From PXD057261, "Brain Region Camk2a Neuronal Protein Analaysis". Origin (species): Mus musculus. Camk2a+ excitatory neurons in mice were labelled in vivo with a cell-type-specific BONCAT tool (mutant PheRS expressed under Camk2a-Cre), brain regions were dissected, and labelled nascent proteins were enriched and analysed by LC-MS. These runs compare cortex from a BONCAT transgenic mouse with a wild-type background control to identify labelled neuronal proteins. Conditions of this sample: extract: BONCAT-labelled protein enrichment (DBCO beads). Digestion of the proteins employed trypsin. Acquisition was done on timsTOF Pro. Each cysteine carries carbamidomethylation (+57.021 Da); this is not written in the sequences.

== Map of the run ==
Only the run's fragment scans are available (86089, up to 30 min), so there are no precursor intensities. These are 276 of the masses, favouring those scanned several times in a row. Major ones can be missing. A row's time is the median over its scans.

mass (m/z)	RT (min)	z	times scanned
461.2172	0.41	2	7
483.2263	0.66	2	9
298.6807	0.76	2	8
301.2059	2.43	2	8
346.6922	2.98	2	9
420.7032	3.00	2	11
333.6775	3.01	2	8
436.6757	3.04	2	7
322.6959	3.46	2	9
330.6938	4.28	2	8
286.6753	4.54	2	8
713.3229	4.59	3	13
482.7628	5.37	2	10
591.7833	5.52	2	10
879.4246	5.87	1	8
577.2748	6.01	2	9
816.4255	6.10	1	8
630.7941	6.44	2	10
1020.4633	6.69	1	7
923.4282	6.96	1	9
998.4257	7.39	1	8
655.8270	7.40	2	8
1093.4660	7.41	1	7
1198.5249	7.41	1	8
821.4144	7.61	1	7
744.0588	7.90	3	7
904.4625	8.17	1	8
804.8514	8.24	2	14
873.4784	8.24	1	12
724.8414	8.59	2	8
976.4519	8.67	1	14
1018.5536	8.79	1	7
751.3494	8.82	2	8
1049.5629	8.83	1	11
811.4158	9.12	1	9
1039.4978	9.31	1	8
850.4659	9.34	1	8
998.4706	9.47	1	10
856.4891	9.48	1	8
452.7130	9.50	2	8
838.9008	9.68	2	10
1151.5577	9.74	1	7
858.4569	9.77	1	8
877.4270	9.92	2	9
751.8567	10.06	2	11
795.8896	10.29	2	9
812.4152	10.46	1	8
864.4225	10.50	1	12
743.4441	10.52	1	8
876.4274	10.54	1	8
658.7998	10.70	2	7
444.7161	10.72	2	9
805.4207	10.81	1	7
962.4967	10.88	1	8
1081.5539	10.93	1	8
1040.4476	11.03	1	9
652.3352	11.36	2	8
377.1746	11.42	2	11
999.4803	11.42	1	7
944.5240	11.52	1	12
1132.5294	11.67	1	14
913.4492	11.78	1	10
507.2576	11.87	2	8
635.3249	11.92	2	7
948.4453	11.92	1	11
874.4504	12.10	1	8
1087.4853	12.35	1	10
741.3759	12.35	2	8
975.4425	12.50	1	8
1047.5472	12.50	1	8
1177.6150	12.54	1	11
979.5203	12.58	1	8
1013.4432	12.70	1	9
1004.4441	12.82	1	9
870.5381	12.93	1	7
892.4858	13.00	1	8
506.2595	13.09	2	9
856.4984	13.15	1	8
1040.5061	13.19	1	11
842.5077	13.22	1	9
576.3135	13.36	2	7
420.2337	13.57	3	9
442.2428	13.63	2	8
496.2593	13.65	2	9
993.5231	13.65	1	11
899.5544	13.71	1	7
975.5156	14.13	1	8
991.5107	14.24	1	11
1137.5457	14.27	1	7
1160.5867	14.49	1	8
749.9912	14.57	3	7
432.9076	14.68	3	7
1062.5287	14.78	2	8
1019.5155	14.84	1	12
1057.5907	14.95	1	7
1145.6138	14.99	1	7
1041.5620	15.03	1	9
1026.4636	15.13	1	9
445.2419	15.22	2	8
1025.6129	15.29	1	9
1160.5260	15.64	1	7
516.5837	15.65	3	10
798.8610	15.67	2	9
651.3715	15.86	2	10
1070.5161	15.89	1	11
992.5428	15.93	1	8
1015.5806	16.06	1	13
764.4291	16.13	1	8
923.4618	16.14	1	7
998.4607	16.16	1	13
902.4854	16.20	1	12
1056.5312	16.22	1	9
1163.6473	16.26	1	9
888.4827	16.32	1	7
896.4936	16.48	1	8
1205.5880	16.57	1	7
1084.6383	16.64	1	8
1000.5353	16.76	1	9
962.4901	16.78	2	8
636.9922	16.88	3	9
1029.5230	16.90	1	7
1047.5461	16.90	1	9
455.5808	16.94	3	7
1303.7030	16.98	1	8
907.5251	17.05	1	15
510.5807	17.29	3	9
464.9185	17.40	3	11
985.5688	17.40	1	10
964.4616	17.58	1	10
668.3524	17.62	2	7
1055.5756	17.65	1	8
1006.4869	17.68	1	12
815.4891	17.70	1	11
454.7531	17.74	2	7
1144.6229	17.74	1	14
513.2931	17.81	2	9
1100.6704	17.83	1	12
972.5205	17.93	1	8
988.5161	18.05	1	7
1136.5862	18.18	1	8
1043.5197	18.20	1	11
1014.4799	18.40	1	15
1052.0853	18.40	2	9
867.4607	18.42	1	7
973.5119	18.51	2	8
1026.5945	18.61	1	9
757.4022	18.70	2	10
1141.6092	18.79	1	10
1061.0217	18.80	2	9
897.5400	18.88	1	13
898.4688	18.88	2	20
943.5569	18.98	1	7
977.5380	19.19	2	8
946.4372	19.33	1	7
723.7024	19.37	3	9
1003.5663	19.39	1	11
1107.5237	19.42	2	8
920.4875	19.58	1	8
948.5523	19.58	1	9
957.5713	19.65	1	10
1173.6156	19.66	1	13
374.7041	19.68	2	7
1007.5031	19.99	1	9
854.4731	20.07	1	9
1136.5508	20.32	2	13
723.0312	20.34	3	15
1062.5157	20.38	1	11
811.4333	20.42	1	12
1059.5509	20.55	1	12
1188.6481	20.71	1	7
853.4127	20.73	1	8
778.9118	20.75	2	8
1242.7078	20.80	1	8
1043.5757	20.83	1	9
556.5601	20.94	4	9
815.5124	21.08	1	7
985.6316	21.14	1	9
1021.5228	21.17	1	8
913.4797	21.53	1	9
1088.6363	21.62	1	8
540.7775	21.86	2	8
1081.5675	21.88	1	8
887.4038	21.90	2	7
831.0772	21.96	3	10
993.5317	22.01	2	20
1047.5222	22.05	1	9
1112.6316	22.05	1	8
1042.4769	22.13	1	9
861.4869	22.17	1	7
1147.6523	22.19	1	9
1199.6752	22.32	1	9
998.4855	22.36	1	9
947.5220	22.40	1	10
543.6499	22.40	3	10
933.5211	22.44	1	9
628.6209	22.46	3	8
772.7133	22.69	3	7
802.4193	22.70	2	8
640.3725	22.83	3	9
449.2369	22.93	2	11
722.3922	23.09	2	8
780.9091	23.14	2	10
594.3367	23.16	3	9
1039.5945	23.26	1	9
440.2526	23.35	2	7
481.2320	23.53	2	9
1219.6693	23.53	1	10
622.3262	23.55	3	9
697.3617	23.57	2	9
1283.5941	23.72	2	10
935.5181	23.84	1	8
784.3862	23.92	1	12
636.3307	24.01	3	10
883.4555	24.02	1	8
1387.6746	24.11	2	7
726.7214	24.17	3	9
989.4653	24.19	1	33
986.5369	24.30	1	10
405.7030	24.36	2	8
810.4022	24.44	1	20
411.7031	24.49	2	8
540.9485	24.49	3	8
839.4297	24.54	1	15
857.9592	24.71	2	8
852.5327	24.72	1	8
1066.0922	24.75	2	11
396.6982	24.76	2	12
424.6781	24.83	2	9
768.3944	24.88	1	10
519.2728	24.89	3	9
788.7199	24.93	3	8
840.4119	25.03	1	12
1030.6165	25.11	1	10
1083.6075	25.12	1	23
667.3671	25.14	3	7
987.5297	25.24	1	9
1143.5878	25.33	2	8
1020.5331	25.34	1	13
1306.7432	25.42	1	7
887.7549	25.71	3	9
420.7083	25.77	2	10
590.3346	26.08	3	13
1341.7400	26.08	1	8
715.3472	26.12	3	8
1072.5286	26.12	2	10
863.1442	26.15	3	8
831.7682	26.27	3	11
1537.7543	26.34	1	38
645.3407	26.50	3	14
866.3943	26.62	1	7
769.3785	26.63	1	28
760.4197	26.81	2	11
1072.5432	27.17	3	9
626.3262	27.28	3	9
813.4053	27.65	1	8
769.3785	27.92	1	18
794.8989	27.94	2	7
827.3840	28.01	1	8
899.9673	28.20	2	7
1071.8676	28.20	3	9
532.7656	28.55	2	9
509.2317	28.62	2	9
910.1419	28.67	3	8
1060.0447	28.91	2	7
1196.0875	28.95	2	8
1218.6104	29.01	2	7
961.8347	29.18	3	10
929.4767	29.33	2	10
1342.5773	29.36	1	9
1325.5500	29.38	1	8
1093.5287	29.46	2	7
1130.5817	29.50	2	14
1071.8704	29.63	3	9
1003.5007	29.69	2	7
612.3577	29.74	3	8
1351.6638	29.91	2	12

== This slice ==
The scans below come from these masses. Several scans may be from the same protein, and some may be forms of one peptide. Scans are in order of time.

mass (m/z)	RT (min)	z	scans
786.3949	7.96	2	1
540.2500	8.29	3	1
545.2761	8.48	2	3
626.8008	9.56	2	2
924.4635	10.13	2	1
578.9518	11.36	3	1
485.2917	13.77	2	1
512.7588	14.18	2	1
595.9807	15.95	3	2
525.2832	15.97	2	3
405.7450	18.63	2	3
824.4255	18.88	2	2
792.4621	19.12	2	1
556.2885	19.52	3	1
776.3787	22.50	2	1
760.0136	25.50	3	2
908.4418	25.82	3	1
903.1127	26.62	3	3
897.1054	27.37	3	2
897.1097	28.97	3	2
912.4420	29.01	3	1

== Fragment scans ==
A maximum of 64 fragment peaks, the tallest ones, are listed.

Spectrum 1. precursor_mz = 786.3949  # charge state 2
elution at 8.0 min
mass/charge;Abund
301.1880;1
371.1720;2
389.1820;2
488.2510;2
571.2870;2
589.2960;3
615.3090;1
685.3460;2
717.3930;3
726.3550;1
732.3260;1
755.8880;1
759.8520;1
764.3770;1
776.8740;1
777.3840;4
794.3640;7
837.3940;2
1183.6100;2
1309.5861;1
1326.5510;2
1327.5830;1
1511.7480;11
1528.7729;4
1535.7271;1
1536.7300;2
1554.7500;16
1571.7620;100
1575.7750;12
Best candidate: no confident match

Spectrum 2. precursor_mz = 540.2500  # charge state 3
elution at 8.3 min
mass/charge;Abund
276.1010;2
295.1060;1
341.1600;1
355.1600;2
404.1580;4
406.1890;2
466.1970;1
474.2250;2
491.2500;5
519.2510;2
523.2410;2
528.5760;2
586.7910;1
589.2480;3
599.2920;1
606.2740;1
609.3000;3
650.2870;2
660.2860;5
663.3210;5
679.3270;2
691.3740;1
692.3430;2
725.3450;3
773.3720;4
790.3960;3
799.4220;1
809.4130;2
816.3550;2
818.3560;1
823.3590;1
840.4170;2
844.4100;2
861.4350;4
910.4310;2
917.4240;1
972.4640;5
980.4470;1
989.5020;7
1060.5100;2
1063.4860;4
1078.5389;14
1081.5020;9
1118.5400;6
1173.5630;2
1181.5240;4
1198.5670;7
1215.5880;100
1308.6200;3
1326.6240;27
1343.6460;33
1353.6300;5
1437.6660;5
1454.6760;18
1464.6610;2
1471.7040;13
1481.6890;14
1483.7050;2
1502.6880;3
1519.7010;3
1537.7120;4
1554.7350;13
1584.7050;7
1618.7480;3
Best candidate: M(+15.99)QQPEQALADCRR
Probability correct: 0.99
Protein: E3 ubiquitin-protein ligase CHIP (Stub1, Q9WUD1)
Peak labels: b2 (276.1010); internal-QPE (355.1600); b3 (404.1580); y3-NH3 (474.2250); y3 (491.2500); y4-NH3 (589.2480); y10-H2O++ (599.2920); y4 (606.2740); y5-NH3 (660.2860); y11-H2O++ (663.3210); y6-NH3 (773.3720); y6 (790.3960); y7-NH3 (844.4100); y7 (861.4350); y8-NH3 (972.4640); y8 (989.5020); y9 (1118.5400); y10-NH3 (1198.5670); y10 (1215.5880); y11-NH3 (1326.6240); y11 (1343.6460); y12-NH3 (1454.6760); y12 (1471.7040); prec (1618.7480)

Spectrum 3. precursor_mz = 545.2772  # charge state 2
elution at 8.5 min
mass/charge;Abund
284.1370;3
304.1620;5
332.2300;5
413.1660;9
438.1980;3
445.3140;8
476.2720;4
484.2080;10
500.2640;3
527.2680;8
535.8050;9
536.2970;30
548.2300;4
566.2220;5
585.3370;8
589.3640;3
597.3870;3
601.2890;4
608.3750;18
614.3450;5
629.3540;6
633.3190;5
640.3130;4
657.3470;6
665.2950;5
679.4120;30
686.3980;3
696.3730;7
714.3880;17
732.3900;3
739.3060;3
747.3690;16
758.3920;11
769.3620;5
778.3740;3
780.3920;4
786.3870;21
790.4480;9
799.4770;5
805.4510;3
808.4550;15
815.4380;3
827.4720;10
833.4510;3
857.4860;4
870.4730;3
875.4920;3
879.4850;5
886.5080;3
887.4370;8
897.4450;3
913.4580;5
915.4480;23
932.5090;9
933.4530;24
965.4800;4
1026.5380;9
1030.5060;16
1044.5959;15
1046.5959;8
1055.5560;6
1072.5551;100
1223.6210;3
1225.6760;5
Best candidate: RWNSIEER
Probability correct: 0.98
Protein: E3 ubiquitin-protein ligase CHIP (Stub1, Q9WUD1)
Peak labels: y2 (304.1620); a5 (629.3540); y5 (633.3190); b5-NH3 (640.3130); b5 (657.3470); y6 (747.3690); a6 (758.3920); b6-NH3 (769.3620); b6 (786.3870); a7 (887.4370); b7 (915.4480); y7 (933.4530)

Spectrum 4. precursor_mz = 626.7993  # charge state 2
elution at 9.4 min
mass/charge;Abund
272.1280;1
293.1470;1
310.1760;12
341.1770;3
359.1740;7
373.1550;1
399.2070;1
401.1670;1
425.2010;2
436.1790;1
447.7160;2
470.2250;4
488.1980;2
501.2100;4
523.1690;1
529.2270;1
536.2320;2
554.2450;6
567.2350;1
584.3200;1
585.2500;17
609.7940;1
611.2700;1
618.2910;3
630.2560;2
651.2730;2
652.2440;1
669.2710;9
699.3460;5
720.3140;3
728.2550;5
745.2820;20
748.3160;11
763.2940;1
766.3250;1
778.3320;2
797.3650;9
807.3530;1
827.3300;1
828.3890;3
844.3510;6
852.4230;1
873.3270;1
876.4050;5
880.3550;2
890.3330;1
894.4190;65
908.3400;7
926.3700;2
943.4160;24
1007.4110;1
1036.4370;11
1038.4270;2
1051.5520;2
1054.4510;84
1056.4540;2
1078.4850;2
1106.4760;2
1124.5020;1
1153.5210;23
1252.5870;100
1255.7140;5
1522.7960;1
Best candidate: VVCPKDEDYK
Probability correct: 0.99
Protein: Heterogeneous nuclear ribonucleoprotein U (Hnrnpu, Q8VEK3)
Peak labels: y2-NH3 (293.1470); y2 (310.1760); b6-H2O++ (341.1770); b3 (359.1740); y3 (425.2010); y7++ (447.7160); internal-PKDE (470.2250); internal-KDED (488.1980); internal-CPKD (501.2100); internal-DEDY (523.1690); y4-H2O (536.2320); y4 (554.2450); b5 (584.3200); internal-PKDED (585.2500); prec-NH3++ (618.2910); y5-NH3 (652.2440); y5 (669.2710); b6 (699.3460); internal-PKDEDY (748.3160); y6 (797.3650); b7 (828.3890); y7-H2O (876.4050); y7 (894.4190); b8 (943.4160); y8-H2O (1036.4370); y8 (1054.4510); a9 (1078.4850); b9 (1106.4760); y9 (1153.5210); prec (1252.5870)

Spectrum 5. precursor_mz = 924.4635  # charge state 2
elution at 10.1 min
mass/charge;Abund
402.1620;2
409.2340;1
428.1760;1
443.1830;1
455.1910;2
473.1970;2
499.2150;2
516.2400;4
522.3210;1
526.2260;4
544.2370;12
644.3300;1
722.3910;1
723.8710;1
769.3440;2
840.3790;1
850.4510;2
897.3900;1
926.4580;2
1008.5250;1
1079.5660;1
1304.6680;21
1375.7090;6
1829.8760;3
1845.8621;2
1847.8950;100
Best candidate: TGGDAAAPGAAGTQAELPHR
Probability correct: 0.90
Protein: Protein ERGIC-53 (Lman1, Q9D0F3)
Peak labels: b5 (402.1620); y3 (409.2340); b6-H2O (455.1910); b6 (473.1970); a7 (516.2400); y4 (522.3210); b7-H2O (526.2260); b7 (544.2370); y13-NH3++ (644.3300); y6 (722.3910); y15++ (723.8710); b10 (769.3440); b11 (840.3790); y7 (850.4510); b12 (897.3900); y9 (1008.5250); y10 (1079.5660); y13 (1304.6680); y14 (1375.7090); prec (1847.8950)

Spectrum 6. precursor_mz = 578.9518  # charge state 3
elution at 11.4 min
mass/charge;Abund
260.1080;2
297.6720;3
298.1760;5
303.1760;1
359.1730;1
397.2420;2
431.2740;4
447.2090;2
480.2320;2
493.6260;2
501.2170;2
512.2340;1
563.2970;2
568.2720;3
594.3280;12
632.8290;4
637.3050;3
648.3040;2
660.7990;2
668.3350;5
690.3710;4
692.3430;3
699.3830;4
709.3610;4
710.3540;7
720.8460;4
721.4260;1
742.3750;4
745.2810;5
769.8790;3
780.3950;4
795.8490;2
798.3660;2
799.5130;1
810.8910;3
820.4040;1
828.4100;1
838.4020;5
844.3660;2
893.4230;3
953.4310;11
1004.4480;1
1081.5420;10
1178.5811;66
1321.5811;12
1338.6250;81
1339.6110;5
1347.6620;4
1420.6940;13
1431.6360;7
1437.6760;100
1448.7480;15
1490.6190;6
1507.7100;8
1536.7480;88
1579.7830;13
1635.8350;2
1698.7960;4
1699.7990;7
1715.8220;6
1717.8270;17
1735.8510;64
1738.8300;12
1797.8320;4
Best candidate: (+27.99)-AVVVCPKDEDYKQR
Probability correct: 0.85
Protein: Heterogeneous nuclear ribonucleoprotein U (Hnrnpu, Q8VEK3)
Peak labels: internal-VC (260.1080); y4++ (297.6720); b3 (298.1760); y2 (303.1760); internal-VVC (359.1730); b4 (397.2420); y3 (431.2740); y4 (594.3280); y10-H2O++ (660.7990); y5-NH3 (692.3430); y5 (709.3610); y6-H2O (820.4040); y6 (838.4020); y7 (953.4310); y8 (1081.5420); y9 (1178.5811); y10-NH3 (1321.5811); y10 (1338.6250); y11 (1437.6760); y12 (1536.7480); y13 (1635.8350)

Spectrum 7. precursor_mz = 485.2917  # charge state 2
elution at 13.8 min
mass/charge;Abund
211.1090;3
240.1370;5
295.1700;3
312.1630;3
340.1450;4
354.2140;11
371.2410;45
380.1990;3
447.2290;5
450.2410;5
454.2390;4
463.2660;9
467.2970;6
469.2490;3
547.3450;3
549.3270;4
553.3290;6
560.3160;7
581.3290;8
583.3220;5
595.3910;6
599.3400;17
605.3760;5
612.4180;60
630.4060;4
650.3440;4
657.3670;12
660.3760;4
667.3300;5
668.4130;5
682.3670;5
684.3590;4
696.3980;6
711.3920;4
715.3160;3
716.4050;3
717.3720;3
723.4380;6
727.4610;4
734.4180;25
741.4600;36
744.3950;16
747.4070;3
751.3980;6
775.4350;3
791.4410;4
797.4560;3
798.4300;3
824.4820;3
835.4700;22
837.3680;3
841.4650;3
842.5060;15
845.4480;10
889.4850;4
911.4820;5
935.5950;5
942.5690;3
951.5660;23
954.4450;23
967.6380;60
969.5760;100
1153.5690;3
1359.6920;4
Best candidate: (+27.99)-VTEKIPVR
Probability correct: 0.80
Protein: Heterogeneous nuclear ribonucleoprotein U (Hnrnpu, Q8VEK3), if the peptide is right
Peak labels: b2-H2O (211.1090); b3-H2O (340.1450); y3-NH3 (354.2140); y3 (371.2410); y4-NH3 (467.2970); b5-H2O (581.3290); y5-NH3 (595.3910); b5 (599.3400); y5 (612.4180); b6 (696.3980); y6 (741.4600); y7 (842.5060); prec (969.5760)

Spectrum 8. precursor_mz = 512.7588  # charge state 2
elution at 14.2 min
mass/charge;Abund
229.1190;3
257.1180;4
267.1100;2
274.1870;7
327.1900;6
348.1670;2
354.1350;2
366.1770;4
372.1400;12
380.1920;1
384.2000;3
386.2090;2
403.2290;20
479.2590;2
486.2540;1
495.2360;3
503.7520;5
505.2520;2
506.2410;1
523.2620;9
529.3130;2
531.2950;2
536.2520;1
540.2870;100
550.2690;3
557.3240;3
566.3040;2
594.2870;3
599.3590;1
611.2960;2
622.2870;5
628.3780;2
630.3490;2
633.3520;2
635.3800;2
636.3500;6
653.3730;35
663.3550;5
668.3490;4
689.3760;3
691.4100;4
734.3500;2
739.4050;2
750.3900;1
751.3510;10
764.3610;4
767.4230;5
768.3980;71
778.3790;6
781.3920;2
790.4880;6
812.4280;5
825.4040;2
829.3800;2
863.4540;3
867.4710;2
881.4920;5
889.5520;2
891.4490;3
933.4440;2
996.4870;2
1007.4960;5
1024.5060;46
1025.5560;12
Best candidate: (+27.99)-DIDIHEVR
Probability correct: 0.85
Protein: Heterogeneous nuclear ribonucleoprotein U (Hnrnpu, Q8VEK3)
Peak labels: a2 (229.1190); internal-HE (267.1100); y2 (274.1870); y5++ (327.1900); b3-H2O (354.1350); internal-DIH (366.1770); b3 (372.1400); internal-IHE (380.1920); y3-NH3 (386.2090); y3 (403.2290); internal-IDIH (479.2590); prec-H2O++ (503.7520); y4-NH3 (523.2620); y4 (540.2870); a5 (594.2870); b5 (622.2870); y5-NH3 (636.3500); y5 (653.3730); y6-H2O (750.3900); y6 (768.3980); y7 (881.4920); prec (1024.5060)

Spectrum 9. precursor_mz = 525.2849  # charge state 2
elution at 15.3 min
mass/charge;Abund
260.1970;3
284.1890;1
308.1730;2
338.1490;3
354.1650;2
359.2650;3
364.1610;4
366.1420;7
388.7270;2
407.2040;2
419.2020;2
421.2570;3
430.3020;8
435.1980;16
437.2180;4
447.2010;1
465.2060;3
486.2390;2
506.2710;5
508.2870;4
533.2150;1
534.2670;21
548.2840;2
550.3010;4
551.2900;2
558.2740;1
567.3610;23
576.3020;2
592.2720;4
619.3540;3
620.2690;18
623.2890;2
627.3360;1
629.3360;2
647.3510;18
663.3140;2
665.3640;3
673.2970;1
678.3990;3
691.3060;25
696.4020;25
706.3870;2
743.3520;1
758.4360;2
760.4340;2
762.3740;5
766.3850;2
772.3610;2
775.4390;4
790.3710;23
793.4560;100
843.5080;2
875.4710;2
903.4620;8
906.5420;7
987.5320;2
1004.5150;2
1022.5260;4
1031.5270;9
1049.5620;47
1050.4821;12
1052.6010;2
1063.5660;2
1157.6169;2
Best candidate: (+27.99)-DLPEHAVLK
Probability correct: 0.90
Protein: Heterogeneous nuclear ribonucleoprotein U (Hnrnpu, Q8VEK3)
Peak labels: y2 (260.1970); y5++ (284.1890); internal-HAV (308.1730); b3 (354.1650); y3 (359.2650); internal-PEH (364.1610); internal-HAVL (421.2570); y4 (430.3020); internal-PEHA (435.1980); internal-PEHAV (534.2670); y5 (567.3610); a5 (592.2720); b5 (620.2690); internal-PEHAVL (647.3510); a6 (663.3140); b6-H2O (673.2970); y6-H2O (678.3990); b6 (691.3060); y6 (696.4020); a7 (762.3740); b7-H2O (772.3610); y7-H2O (775.4390); b7 (790.3710); y7 (793.4560); b8 (903.4620); y8 (906.5420); prec (1049.5620)

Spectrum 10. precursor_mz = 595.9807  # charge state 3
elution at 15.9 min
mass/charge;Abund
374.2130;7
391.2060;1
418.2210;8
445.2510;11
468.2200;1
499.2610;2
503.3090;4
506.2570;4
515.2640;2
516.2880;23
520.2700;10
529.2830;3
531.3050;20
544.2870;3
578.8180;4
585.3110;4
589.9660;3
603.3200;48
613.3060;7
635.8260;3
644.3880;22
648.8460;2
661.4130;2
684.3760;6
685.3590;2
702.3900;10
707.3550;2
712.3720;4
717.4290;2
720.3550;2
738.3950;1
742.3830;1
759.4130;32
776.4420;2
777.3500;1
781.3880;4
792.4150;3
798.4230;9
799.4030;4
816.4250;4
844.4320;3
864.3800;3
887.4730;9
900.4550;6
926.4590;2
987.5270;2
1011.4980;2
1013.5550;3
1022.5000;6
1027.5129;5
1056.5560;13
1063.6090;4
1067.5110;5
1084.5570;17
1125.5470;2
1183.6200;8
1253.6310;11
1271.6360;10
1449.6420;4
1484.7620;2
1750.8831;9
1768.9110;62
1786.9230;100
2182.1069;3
Best candidate: RNFILDQT(-18.01)NVSAAAQR
Probability correct: 0.90
Protein: Heterogeneous nuclear ribonucleoprotein U (Hnrnpu, Q8VEK3)
Peak labels: y3 (374.2130); b3 (418.2210); y4 (445.2510); y5-NH3 (499.2610); a4 (503.3090); y5 (516.2880); b4 (531.3050); y6-H2O (585.3110); y6 (603.3200); b11++ (635.8260); b5 (644.3880); y7-H2O (684.3760); y7-NH3 (685.3590); y7 (702.3900); b14++ (742.3830); b6 (759.4130); y8-H2O (798.4230); y8-NH3 (799.4030); y8 (816.4250); b7 (887.4730); y10 (1027.5129); a9 (1056.5560); b9-NH3 (1067.5110); b9 (1084.5570); b10 (1183.6200); b11-NH3 (1253.6310)

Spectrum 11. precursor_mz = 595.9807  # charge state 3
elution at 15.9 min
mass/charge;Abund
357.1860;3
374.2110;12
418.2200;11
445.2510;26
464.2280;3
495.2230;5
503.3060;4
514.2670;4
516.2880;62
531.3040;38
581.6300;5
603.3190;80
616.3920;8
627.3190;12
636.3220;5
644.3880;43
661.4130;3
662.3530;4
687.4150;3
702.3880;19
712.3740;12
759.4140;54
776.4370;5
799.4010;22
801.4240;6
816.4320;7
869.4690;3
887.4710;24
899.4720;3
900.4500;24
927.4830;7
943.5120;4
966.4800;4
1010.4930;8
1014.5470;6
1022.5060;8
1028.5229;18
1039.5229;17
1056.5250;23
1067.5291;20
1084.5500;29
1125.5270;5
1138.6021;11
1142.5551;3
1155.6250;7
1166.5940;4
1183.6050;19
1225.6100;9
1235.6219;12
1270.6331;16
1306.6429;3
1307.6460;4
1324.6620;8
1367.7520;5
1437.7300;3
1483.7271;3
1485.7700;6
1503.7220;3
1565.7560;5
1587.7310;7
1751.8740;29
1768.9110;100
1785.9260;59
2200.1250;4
Same precursor as scan 10 and at about the same time. Shared peaks include that scan's b7, b9, y3, y4, y5, y6, y7 and y8.
Best candidate: RNFILDQT(-18.01)NVSAAAQR
Probability correct: 0.90
Protein: Heterogeneous nuclear ribonucleoprotein U (Hnrnpu, Q8VEK3)
Peak labels: y3-NH3 (357.1860); y3 (374.2110); b3 (418.2200); y4 (445.2510); a4 (503.3060); y10++ (514.2670); y5 (516.2880); b4 (531.3040); y6 (603.3190); a5 (616.3920); b11-NH3++ (627.3190); b5 (644.3880); y7 (702.3880); b6 (759.4140); y8-NH3 (799.4010); y8 (816.4320); b7-H2O (869.4690); b7 (887.4710); y9 (899.4720); y10-NH3 (1010.4930); b9-NH3 (1067.5291); b9 (1084.5500); y11-NH3 (1125.5270); y11 (1142.5551); b10-NH3 (1166.5940); b12-NH3 (1324.6620); prec (1785.9260)

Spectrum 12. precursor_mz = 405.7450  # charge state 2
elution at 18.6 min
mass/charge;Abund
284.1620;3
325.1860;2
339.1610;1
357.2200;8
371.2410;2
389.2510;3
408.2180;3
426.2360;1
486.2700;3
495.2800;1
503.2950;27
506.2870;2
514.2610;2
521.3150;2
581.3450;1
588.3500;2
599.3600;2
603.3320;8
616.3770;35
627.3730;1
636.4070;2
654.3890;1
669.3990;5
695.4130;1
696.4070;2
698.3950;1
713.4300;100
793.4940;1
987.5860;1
Best candidate: PPLNTIR
Probability correct: 0.99
Protein: NADP-dependent malic enzyme (Me1, P06801)
Peak labels: internal-PLN (325.1860); y6++ (357.2200); y3-H2O (371.2410); y3 (389.2510); internal-PLNT (426.2360); y4-NH3 (486.2700); y4 (503.2950); y5 (616.3770); y6-H2O (695.4130); y6-NH3 (696.4070); y6 (713.4300)

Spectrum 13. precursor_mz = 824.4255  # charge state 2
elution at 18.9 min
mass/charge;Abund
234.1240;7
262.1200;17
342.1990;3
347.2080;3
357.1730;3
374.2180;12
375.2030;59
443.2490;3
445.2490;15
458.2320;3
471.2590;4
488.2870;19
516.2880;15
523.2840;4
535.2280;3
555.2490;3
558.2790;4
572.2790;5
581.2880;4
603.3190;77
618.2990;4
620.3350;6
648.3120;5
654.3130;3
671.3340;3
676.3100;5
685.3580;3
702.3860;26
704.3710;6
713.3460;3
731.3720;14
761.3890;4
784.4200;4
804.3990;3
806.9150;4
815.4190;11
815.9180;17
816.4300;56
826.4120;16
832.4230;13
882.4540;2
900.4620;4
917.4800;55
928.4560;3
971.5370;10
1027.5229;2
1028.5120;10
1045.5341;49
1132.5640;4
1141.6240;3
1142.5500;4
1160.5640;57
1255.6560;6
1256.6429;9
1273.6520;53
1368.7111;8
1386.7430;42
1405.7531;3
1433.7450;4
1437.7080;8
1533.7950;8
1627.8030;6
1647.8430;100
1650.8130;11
Compared with scan 10, the neutral mass is about 138.08 Da lighter. Recurring here: scan 10's y3, y4, y5, y7 and y8. Moved by the same mass: that scan's b10 to 1045.5341 (b9 here).
Best candidate: NFILDQTNVSAAAQR
Probability correct: 0.99
Protein: Heterogeneous nuclear ribonucleoprotein U (Hnrnpu, Q8VEK3)
Peak labels: a2 (234.1240); b2 (262.1200); a3 (347.2080); y3 (374.2180); b3 (375.2030); y4 (445.2490); b4-NH3 (471.2590); b4 (488.2870); y5 (516.2880); y11-NH3++ (572.2790); b5 (603.3190); y7-NH3 (685.3580); y7 (702.3860); b6 (731.3720); prec-H2O++ (815.4190); prec-NH3++ (815.9180); y8 (816.4300); b7 (832.4230); y9-NH3 (900.4620); y9 (917.4800); b8-H2O (928.4560); b9-H2O (1027.5229); b9-NH3 (1028.5120); b9 (1045.5341); b10 (1132.5640); y11-H2O (1142.5500); y11 (1160.5640); y12-H2O (1255.6560); b12-H2O (1256.6429); y12 (1273.6520); y13-H2O (1368.7111); y13 (1386.7430); y14 (1533.7950); prec (1647.8430)

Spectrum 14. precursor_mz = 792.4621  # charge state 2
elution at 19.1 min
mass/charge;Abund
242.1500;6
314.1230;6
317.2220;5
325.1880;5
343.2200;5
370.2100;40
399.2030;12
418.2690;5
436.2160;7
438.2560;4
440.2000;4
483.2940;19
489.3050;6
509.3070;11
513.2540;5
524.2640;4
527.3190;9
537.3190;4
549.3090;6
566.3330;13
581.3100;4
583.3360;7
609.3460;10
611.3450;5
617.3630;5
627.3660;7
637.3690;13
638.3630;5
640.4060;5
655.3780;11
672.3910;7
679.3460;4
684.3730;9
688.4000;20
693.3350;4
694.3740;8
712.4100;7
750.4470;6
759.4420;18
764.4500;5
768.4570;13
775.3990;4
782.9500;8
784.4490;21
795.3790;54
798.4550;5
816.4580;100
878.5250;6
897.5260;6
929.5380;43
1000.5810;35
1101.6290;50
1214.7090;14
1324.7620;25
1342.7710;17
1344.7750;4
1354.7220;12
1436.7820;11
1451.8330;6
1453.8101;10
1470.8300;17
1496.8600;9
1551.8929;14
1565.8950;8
Best candidate: IQQLTALGAAQATVKA
Probability correct: 0.99
Protein: Prefoldin subunit 5 (Pfdn5, Q9WU28)
Peak labels: b2 (242.1500); y3 (317.2220); b3 (370.2100); y4 (418.2690); b4 (483.2940); y5 (489.3050); b5-H2O (566.3330); y6 (617.3630); b6-H2O (637.3690); b6 (655.3780); y7 (688.4000); b7-H2O (750.4470); y8 (759.4420); b7 (768.4570); y9-H2O (798.4550); y9 (816.4580); y10 (929.5380); y11 (1000.5810); y12 (1101.6290); y13 (1214.7090); y14-H2O (1324.7620); y14 (1342.7710); y15-NH3 (1453.8101); y15 (1470.8300)

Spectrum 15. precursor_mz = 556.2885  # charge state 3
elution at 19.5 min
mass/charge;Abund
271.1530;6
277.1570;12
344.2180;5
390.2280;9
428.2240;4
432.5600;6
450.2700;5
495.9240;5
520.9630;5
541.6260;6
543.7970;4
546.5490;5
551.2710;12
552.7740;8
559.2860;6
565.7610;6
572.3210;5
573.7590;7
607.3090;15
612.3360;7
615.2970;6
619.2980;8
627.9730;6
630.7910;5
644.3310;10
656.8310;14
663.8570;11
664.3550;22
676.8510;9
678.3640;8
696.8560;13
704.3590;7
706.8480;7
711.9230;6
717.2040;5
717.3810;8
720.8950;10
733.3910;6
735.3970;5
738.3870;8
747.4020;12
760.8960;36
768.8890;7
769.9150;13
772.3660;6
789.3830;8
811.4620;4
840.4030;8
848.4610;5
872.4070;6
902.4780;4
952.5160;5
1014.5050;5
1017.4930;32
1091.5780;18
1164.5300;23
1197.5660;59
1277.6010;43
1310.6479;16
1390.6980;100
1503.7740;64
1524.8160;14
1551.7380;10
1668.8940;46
Best candidate: YLLLM(+15.99)DLQDRNEK
Probability correct: 0.99
Protein: NADP-dependent malic enzyme (Me1, P06801)
Peak labels: b2 (277.1570); y9-H2O++ (573.7590); y10-NH3++ (630.7910); y6-NH3 (772.3660); y6 (789.3830); y7 (902.4780); y8 (1017.4930); y9 (1164.5300); y10 (1277.6010); y11 (1390.6980); y12 (1503.7740)

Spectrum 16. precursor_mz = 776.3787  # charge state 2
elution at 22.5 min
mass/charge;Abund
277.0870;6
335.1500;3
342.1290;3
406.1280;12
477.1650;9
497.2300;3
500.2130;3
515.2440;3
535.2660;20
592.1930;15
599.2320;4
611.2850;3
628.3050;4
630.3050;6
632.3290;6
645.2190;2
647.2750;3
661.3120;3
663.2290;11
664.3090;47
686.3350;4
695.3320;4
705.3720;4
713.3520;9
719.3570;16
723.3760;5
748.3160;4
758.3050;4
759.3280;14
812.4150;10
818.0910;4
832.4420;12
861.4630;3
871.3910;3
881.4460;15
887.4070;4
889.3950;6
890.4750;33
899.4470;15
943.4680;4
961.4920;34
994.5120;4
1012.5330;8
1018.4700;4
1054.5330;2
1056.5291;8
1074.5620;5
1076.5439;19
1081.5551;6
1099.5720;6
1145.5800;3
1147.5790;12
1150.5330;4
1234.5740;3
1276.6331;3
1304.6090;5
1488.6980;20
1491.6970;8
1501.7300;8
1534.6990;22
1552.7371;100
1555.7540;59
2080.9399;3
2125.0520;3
Best candidate: none found
A peptide near this m/z would explain some peaks: M(+15.99)EEADALIESLCR, 2+, precursor 776.86. Ions: b2 (277.0870); y2 (335.1500); b3 (406.1280); b4 (477.1650); y4 (535.2660); b5 (592.1930); b6 (663.2290); y5 (664.3090); b8 (889.3950); y7 (890.4750); y9 (1076.5439); y10 (1147.5790)

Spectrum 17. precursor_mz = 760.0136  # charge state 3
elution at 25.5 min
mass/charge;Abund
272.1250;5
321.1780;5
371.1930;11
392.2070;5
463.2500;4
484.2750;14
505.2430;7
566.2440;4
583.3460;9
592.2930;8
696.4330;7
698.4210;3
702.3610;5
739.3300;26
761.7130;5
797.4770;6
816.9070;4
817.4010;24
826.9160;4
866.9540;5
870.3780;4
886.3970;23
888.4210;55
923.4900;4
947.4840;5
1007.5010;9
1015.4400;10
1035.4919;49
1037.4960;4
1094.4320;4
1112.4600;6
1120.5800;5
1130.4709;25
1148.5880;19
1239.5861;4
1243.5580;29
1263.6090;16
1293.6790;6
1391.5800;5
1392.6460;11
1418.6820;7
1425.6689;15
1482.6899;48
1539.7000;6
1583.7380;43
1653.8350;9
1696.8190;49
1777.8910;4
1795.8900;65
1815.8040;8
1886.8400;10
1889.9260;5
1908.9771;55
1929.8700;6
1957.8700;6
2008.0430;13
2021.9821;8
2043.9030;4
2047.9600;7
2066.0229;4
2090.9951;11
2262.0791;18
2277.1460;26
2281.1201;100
Best candidate: VRGPEYDAFLDEFM(+15.99)EAASSK
Probability correct: 0.99
Protein: NADP-dependent malic enzyme (Me1, P06801)
Peak labels: y3 (321.1780); y4 (392.2070); y5 (463.2500); y6 (592.2930); b6 (702.3610); y7 (739.3300); y15++ (870.3780); y8 (886.3970); b8 (888.4210); a9 (1007.5010); y9 (1015.4400); b9 (1035.4919); y10-H2O (1112.4600); a10 (1120.5800); y10 (1130.4709); b10 (1148.5880); y11 (1243.5580); b11 (1263.6090); b12 (1392.6460); b13 (1539.7000); b15 (1815.8040); b16 (1886.8400); a17 (1929.8700); b17 (1957.8700)
Likely interfering peptide: GDVVIVLTGWRPGSGFTNTM(+15.99)R, 3+, precursor 760.39. Ions: b3 (272.1250); b4 (371.1930); b5 (484.2750); b6 (583.3460); b7 (696.4330); b8 (797.4770); y11 (1239.5861); y12 (1425.6689); y13 (1482.6899); y14 (1583.7380); y15 (1696.8190); y16 (1795.8900); y17 (1908.9771); y18 (2008.0430)

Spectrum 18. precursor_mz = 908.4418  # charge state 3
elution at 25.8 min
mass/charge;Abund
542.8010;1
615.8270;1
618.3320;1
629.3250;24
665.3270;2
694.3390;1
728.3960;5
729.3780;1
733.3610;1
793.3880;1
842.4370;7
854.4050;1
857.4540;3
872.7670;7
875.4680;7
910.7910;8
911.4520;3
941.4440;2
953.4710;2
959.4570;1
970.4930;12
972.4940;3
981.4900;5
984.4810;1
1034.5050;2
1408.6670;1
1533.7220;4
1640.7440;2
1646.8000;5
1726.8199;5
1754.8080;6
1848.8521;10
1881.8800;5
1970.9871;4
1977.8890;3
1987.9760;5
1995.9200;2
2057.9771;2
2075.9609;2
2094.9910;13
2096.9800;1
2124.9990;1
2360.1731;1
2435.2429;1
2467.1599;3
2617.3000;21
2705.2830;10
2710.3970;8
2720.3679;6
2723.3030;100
Best candidate: EKPYFPIP(+15.99)EDCTFIQNVPLEDR
Probability correct: 0.35
Protein: Heterogeneous nuclear ribonucleoprotein U (Hnrnpu, Q8VEK3), if the peptide is right
Peak labels: y10++ (615.8270); internal-PYFPI (618.3320); y5 (629.3250); b5 (665.3270); y6 (728.3960); y7 (842.4370); b7-H2O (857.4540); b7 (875.4680); b15++ (941.4440); y8-NH3 (953.4710); y8 (970.4930); b13 (1640.7440); y15 (1848.8521); b15 (1881.8800); b16-H2O (1977.8890); b16 (1995.9200); b17 (2094.9910); prec (2723.3030)

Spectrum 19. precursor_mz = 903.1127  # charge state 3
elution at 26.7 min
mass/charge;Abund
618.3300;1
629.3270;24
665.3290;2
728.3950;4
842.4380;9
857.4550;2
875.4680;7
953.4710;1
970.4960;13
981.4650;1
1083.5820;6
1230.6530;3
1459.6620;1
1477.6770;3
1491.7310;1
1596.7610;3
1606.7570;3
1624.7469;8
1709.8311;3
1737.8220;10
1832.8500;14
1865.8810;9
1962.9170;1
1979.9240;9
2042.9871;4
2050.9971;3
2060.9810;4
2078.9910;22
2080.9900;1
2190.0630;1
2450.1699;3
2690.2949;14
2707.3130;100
Best candidate: EKPYFPIPEDCTFIQNVPLEDR
Probability correct: 0.99
Protein: Heterogeneous nuclear ribonucleoprotein U (Hnrnpu, Q8VEK3)
Peak labels: internal-PYFPI (618.3300); y5 (629.3270); b5 (665.3290); y6 (728.3950); y7 (842.4380); b7-H2O (857.4550); b7 (875.4680); y8-NH3 (953.4710); y8 (970.4960); b16-H2O++ (981.4650); y9 (1083.5820); y10 (1230.6530); b12-H2O (1459.6620); b12 (1477.6770); y12 (1491.7310); y13 (1606.7570); b13 (1624.7469); a14 (1709.8311); b14 (1737.8220); y15 (1832.8500); b15 (1865.8810); b16 (1979.9240); y17 (2042.9871); a17 (2050.9971); b17-H2O (2060.9810); b17 (2078.9910); y18 (2190.0630); y20 (2450.1699); prec (2707.3130)

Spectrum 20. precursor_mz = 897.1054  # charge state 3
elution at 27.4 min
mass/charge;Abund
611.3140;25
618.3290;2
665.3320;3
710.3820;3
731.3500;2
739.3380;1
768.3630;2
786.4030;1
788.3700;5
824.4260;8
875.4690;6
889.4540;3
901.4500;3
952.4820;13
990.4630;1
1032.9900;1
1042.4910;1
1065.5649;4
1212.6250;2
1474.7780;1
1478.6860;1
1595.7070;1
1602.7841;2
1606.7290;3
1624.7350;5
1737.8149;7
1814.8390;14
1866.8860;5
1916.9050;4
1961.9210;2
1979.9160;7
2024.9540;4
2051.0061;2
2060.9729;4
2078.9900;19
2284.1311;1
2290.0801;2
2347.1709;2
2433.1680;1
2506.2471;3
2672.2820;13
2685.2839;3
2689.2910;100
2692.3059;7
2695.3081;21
Best candidate: EKPYFPIPEDCTFIQNVPLED(-18.01)R
Probability correct: 0.25
Also possible: EKPYFPIPEDCTFIQNVPLE(-18.01)DR, 0.10
Protein: Heterogeneous nuclear ribonucleoprotein U (Hnrnpu, Q8VEK3), if the peptide is right
Peak labels for the leading candidate: y5 (611.3140); internal-PYFPI (618.3290); b5 (665.3320); y6 (710.3820); b12++ (739.3380); y7 (824.4260); b7 (875.4690); y8 (952.4820); b16++ (990.4630); y9 (1065.5649); y10 (1212.6250); b13-H2O (1606.7290); b13 (1624.7350); b14 (1737.8149); y15 (1814.8390); b16-H2O (1961.9210); b16 (1979.9160); y17 (2024.9540); b17-H2O (2060.9729); b17 (2078.9900); prec (2689.2910)

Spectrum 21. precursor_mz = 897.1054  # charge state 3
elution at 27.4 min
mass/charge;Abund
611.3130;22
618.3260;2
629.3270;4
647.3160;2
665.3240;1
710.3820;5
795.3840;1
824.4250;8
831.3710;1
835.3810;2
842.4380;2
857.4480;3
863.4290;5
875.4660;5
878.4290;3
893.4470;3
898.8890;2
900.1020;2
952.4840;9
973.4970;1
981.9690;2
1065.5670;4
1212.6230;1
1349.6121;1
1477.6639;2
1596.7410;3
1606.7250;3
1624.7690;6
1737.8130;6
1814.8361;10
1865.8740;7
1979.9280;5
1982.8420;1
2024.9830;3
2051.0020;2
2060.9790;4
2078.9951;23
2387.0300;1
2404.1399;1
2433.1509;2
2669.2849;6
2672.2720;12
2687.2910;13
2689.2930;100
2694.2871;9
Best candidate: EKPYFPIPEDCTFIQNVPLED(-18.01)R
Probability correct: 0.25
Also possible: EKPYFPIPEDCTFIQNVPLE(-18.01)DR, 0.10
Protein: Heterogeneous nuclear ribonucleoprotein U (Hnrnpu, Q8VEK3), if the peptide is right
Peak labels for the leading candidate: y5 (611.3130); internal-PYFPI (618.3260); b5-H2O (647.3160); b5 (665.3240); y6 (710.3820); y7 (824.4250); b7-H2O (857.4480); b7 (875.4660); y8 (952.4840); y9 (1065.5670); b12 (1477.6639); b13-H2O (1606.7250); b14 (1737.8130); y15 (1814.8361); b15 (1865.8740); b16 (1979.9280); y17 (2024.9830); a17 (2051.0020); b17-H2O (2060.9790); b17 (2078.9951); prec (2689.2930)

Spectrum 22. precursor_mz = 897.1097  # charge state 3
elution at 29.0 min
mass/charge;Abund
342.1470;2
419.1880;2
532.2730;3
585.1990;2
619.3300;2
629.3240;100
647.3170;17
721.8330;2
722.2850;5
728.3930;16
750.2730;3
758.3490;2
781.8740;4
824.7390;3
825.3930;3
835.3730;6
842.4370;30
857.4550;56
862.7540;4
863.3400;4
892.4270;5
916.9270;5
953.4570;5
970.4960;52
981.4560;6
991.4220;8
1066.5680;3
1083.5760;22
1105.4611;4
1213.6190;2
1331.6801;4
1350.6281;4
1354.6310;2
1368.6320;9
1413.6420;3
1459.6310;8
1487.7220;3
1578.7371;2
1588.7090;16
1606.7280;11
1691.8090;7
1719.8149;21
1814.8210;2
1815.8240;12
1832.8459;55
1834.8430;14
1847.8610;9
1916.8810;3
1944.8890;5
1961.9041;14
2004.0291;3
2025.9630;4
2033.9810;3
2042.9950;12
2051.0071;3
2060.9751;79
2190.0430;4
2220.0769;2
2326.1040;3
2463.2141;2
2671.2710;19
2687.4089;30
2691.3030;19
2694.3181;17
Against scan 19, this peptide measures about 18.01 Da lighter. The peaks in common include that scan's y5, y6, y7, y8, y9, y15, y17 and y18. Shifted by that mass: scan 19's b5 to 647.3170, b7 to 857.4550, b13 to 1606.7280, b14 to 1719.8149, b15 to 1847.8610.
Best candidate: (-18.01)-EKPYFPIPEDCTFIQNVPLEDR
Probability correct: 0.55
Protein: Heterogeneous nuclear ribonucleoprotein U (Hnrnpu, Q8VEK3), if the peptide is right
Peak labels: y3 (419.1880); y4 (532.2730); y5 (629.3240); b5 (647.3170); y6 (728.3930); internal-PEDCTF (750.2730); y7 (842.4370); b7 (857.4550); y15++ (916.9270); y8-NH3 (953.4570); y8 (970.4960); b16++ (981.4560); y9 (1083.5760); y10-NH3 (1213.6190); y11 (1331.6801); a13 (1578.7371); b13-H2O (1588.7090); b13 (1606.7280); a14 (1691.8090); b14 (1719.8149); y15-H2O (1814.8210); y15-NH3 (1815.8240); y15 (1832.8459); b15 (1847.8610); b16-NH3 (1944.8890); b16 (1961.9041); y17-NH3 (2025.9630); y17 (2042.9950); b17 (2060.9751); y18 (2190.0430)

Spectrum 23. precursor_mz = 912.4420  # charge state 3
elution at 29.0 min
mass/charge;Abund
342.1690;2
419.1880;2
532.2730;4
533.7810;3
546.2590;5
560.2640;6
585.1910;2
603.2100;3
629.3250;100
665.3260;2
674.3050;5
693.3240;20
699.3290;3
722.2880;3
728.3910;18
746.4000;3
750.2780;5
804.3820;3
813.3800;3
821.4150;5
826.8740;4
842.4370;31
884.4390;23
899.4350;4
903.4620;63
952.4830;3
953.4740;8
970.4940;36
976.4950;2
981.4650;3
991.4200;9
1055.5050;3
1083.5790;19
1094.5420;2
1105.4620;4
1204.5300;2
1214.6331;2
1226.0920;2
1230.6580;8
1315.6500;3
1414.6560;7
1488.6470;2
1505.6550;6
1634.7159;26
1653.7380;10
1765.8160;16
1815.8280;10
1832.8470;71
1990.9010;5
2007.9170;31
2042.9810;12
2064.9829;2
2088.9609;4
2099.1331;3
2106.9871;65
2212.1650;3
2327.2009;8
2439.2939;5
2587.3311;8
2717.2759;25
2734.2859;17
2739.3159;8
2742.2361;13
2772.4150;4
Relative to scan 19, the neutral mass is about 27.99 Da heavier. Recurring here: scan 19's y5, y6, y7, y8, y9, y10, y15 and y17. Moved by the same mass: scan 19's b5 to 693.3240, b7 to 903.4620, b12 to 1505.6550, b14 to 1765.8160, b16 to 2007.9170.
Best candidate: (+27.99)-EKPYFPIPEDCTFIQNVPLEDR
Probability correct: 0.70
Protein: Heterogeneous nuclear ribonucleoprotein U (Hnrnpu, Q8VEK3), if the peptide is right
Peak labels: y3 (419.1880); y4 (532.2730); y9-NH3++ (533.7810); b4 (546.2590); internal-PEDCT (603.2100); y5 (629.3250); a5 (665.3260); b5 (693.3240); y6 (728.3910); internal-PEDCTF (750.2780); b13++ (826.8740); y7 (842.4370); b7 (903.4620); y8-H2O (952.4830); y8-NH3 (953.4740); y8 (970.4940); y9 (1083.5790); y10 (1230.6580); b12-NH3 (1488.6470); b12 (1505.6550); b13-H2O (1634.7159); b14 (1765.8160); y15-NH3 (1815.8280); y15 (1832.8470); b16-NH3 (1990.9010); b16 (2007.9170); y17 (2042.9810); b17-H2O (2088.9609); b17 (2106.9871)

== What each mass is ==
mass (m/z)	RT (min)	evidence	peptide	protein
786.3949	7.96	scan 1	no label	-
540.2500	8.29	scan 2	M(+15.99)QQPEQALADCRR	Stub1
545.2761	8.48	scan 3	RWNSIEER	Stub1
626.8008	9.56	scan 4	VVCPKDEDYK	Hnrnpu
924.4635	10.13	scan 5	TGGDAAAPGAAGTQAELPHR	Lman1
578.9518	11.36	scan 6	(+27.99)-AVVVCPKDEDYKQR	Hnrnpu
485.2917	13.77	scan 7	(+27.99)-VTEKIPVR (uncertain)	Hnrnpu, if the peptide is right
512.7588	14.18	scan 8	(+27.99)-DIDIHEVR	Hnrnpu
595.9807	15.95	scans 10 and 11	RNFILDQT(-18.01)NVSAAAQR	Hnrnpu
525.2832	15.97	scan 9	(+27.99)-DLPEHAVLK	Hnrnpu
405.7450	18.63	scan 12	PPLNTIR	Me1
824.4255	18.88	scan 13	NFILDQTNVSAAAQR	Hnrnpu
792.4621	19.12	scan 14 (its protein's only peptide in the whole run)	IQQLTALGAAQATVKA	Pfdn5 (rests on one peptide)
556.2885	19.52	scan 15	YLLLM(+15.99)DLQDRNEK	Me1
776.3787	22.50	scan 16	no label	-
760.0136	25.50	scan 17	VRGPEYDAFLDEFM(+15.99)EAASSK	Me1
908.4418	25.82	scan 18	EKPYFPIP(+15.99)EDCTFIQNVPLEDR (only a guess)	Hnrnpu, if the peptide is right
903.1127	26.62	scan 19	EKPYFPIPEDCTFIQNVPLEDR	Hnrnpu
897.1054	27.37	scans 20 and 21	EKPYFPIPEDCTFIQNVPLED(-18.01)R (only a guess)	Hnrnpu, if the peptide is right
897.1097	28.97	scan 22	(-18.01)-EKPYFPIPEDCTFIQNVPLEDR (uncertain)	Hnrnpu, if the peptide is right
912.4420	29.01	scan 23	(+27.99)-EKPYFPIPEDCTFIQNVPLEDR (uncertain)	Hnrnpu, if the peptide is right

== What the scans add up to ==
- Scans 2 and 3: 2 peptides of E3 ubiquitin-protein ligase CHIP (Stub1, Q9WUD1). These scans cover residues 74-86 and 147-154 of its 304 residues.
- Scans 4, 6, 8, 9, 10, 11, 13 and 19: 7 peptides of Heterogeneous nuclear ribonucleoprotein U (Hnrnpu, Q8VEK3). These scans cover residues 329-336, 439-460, 551-566, 579-592 and 603-611 of its 800 residues. Scans 7, 18, 20, 21, 22 and 23 may belong here too.
- Scans 12, 15 and 17: 3 peptides of NADP-dependent malic enzyme (Me1, P06801). These scans cover residues 72-84, 216-235 and 501-507 of its 572 residues.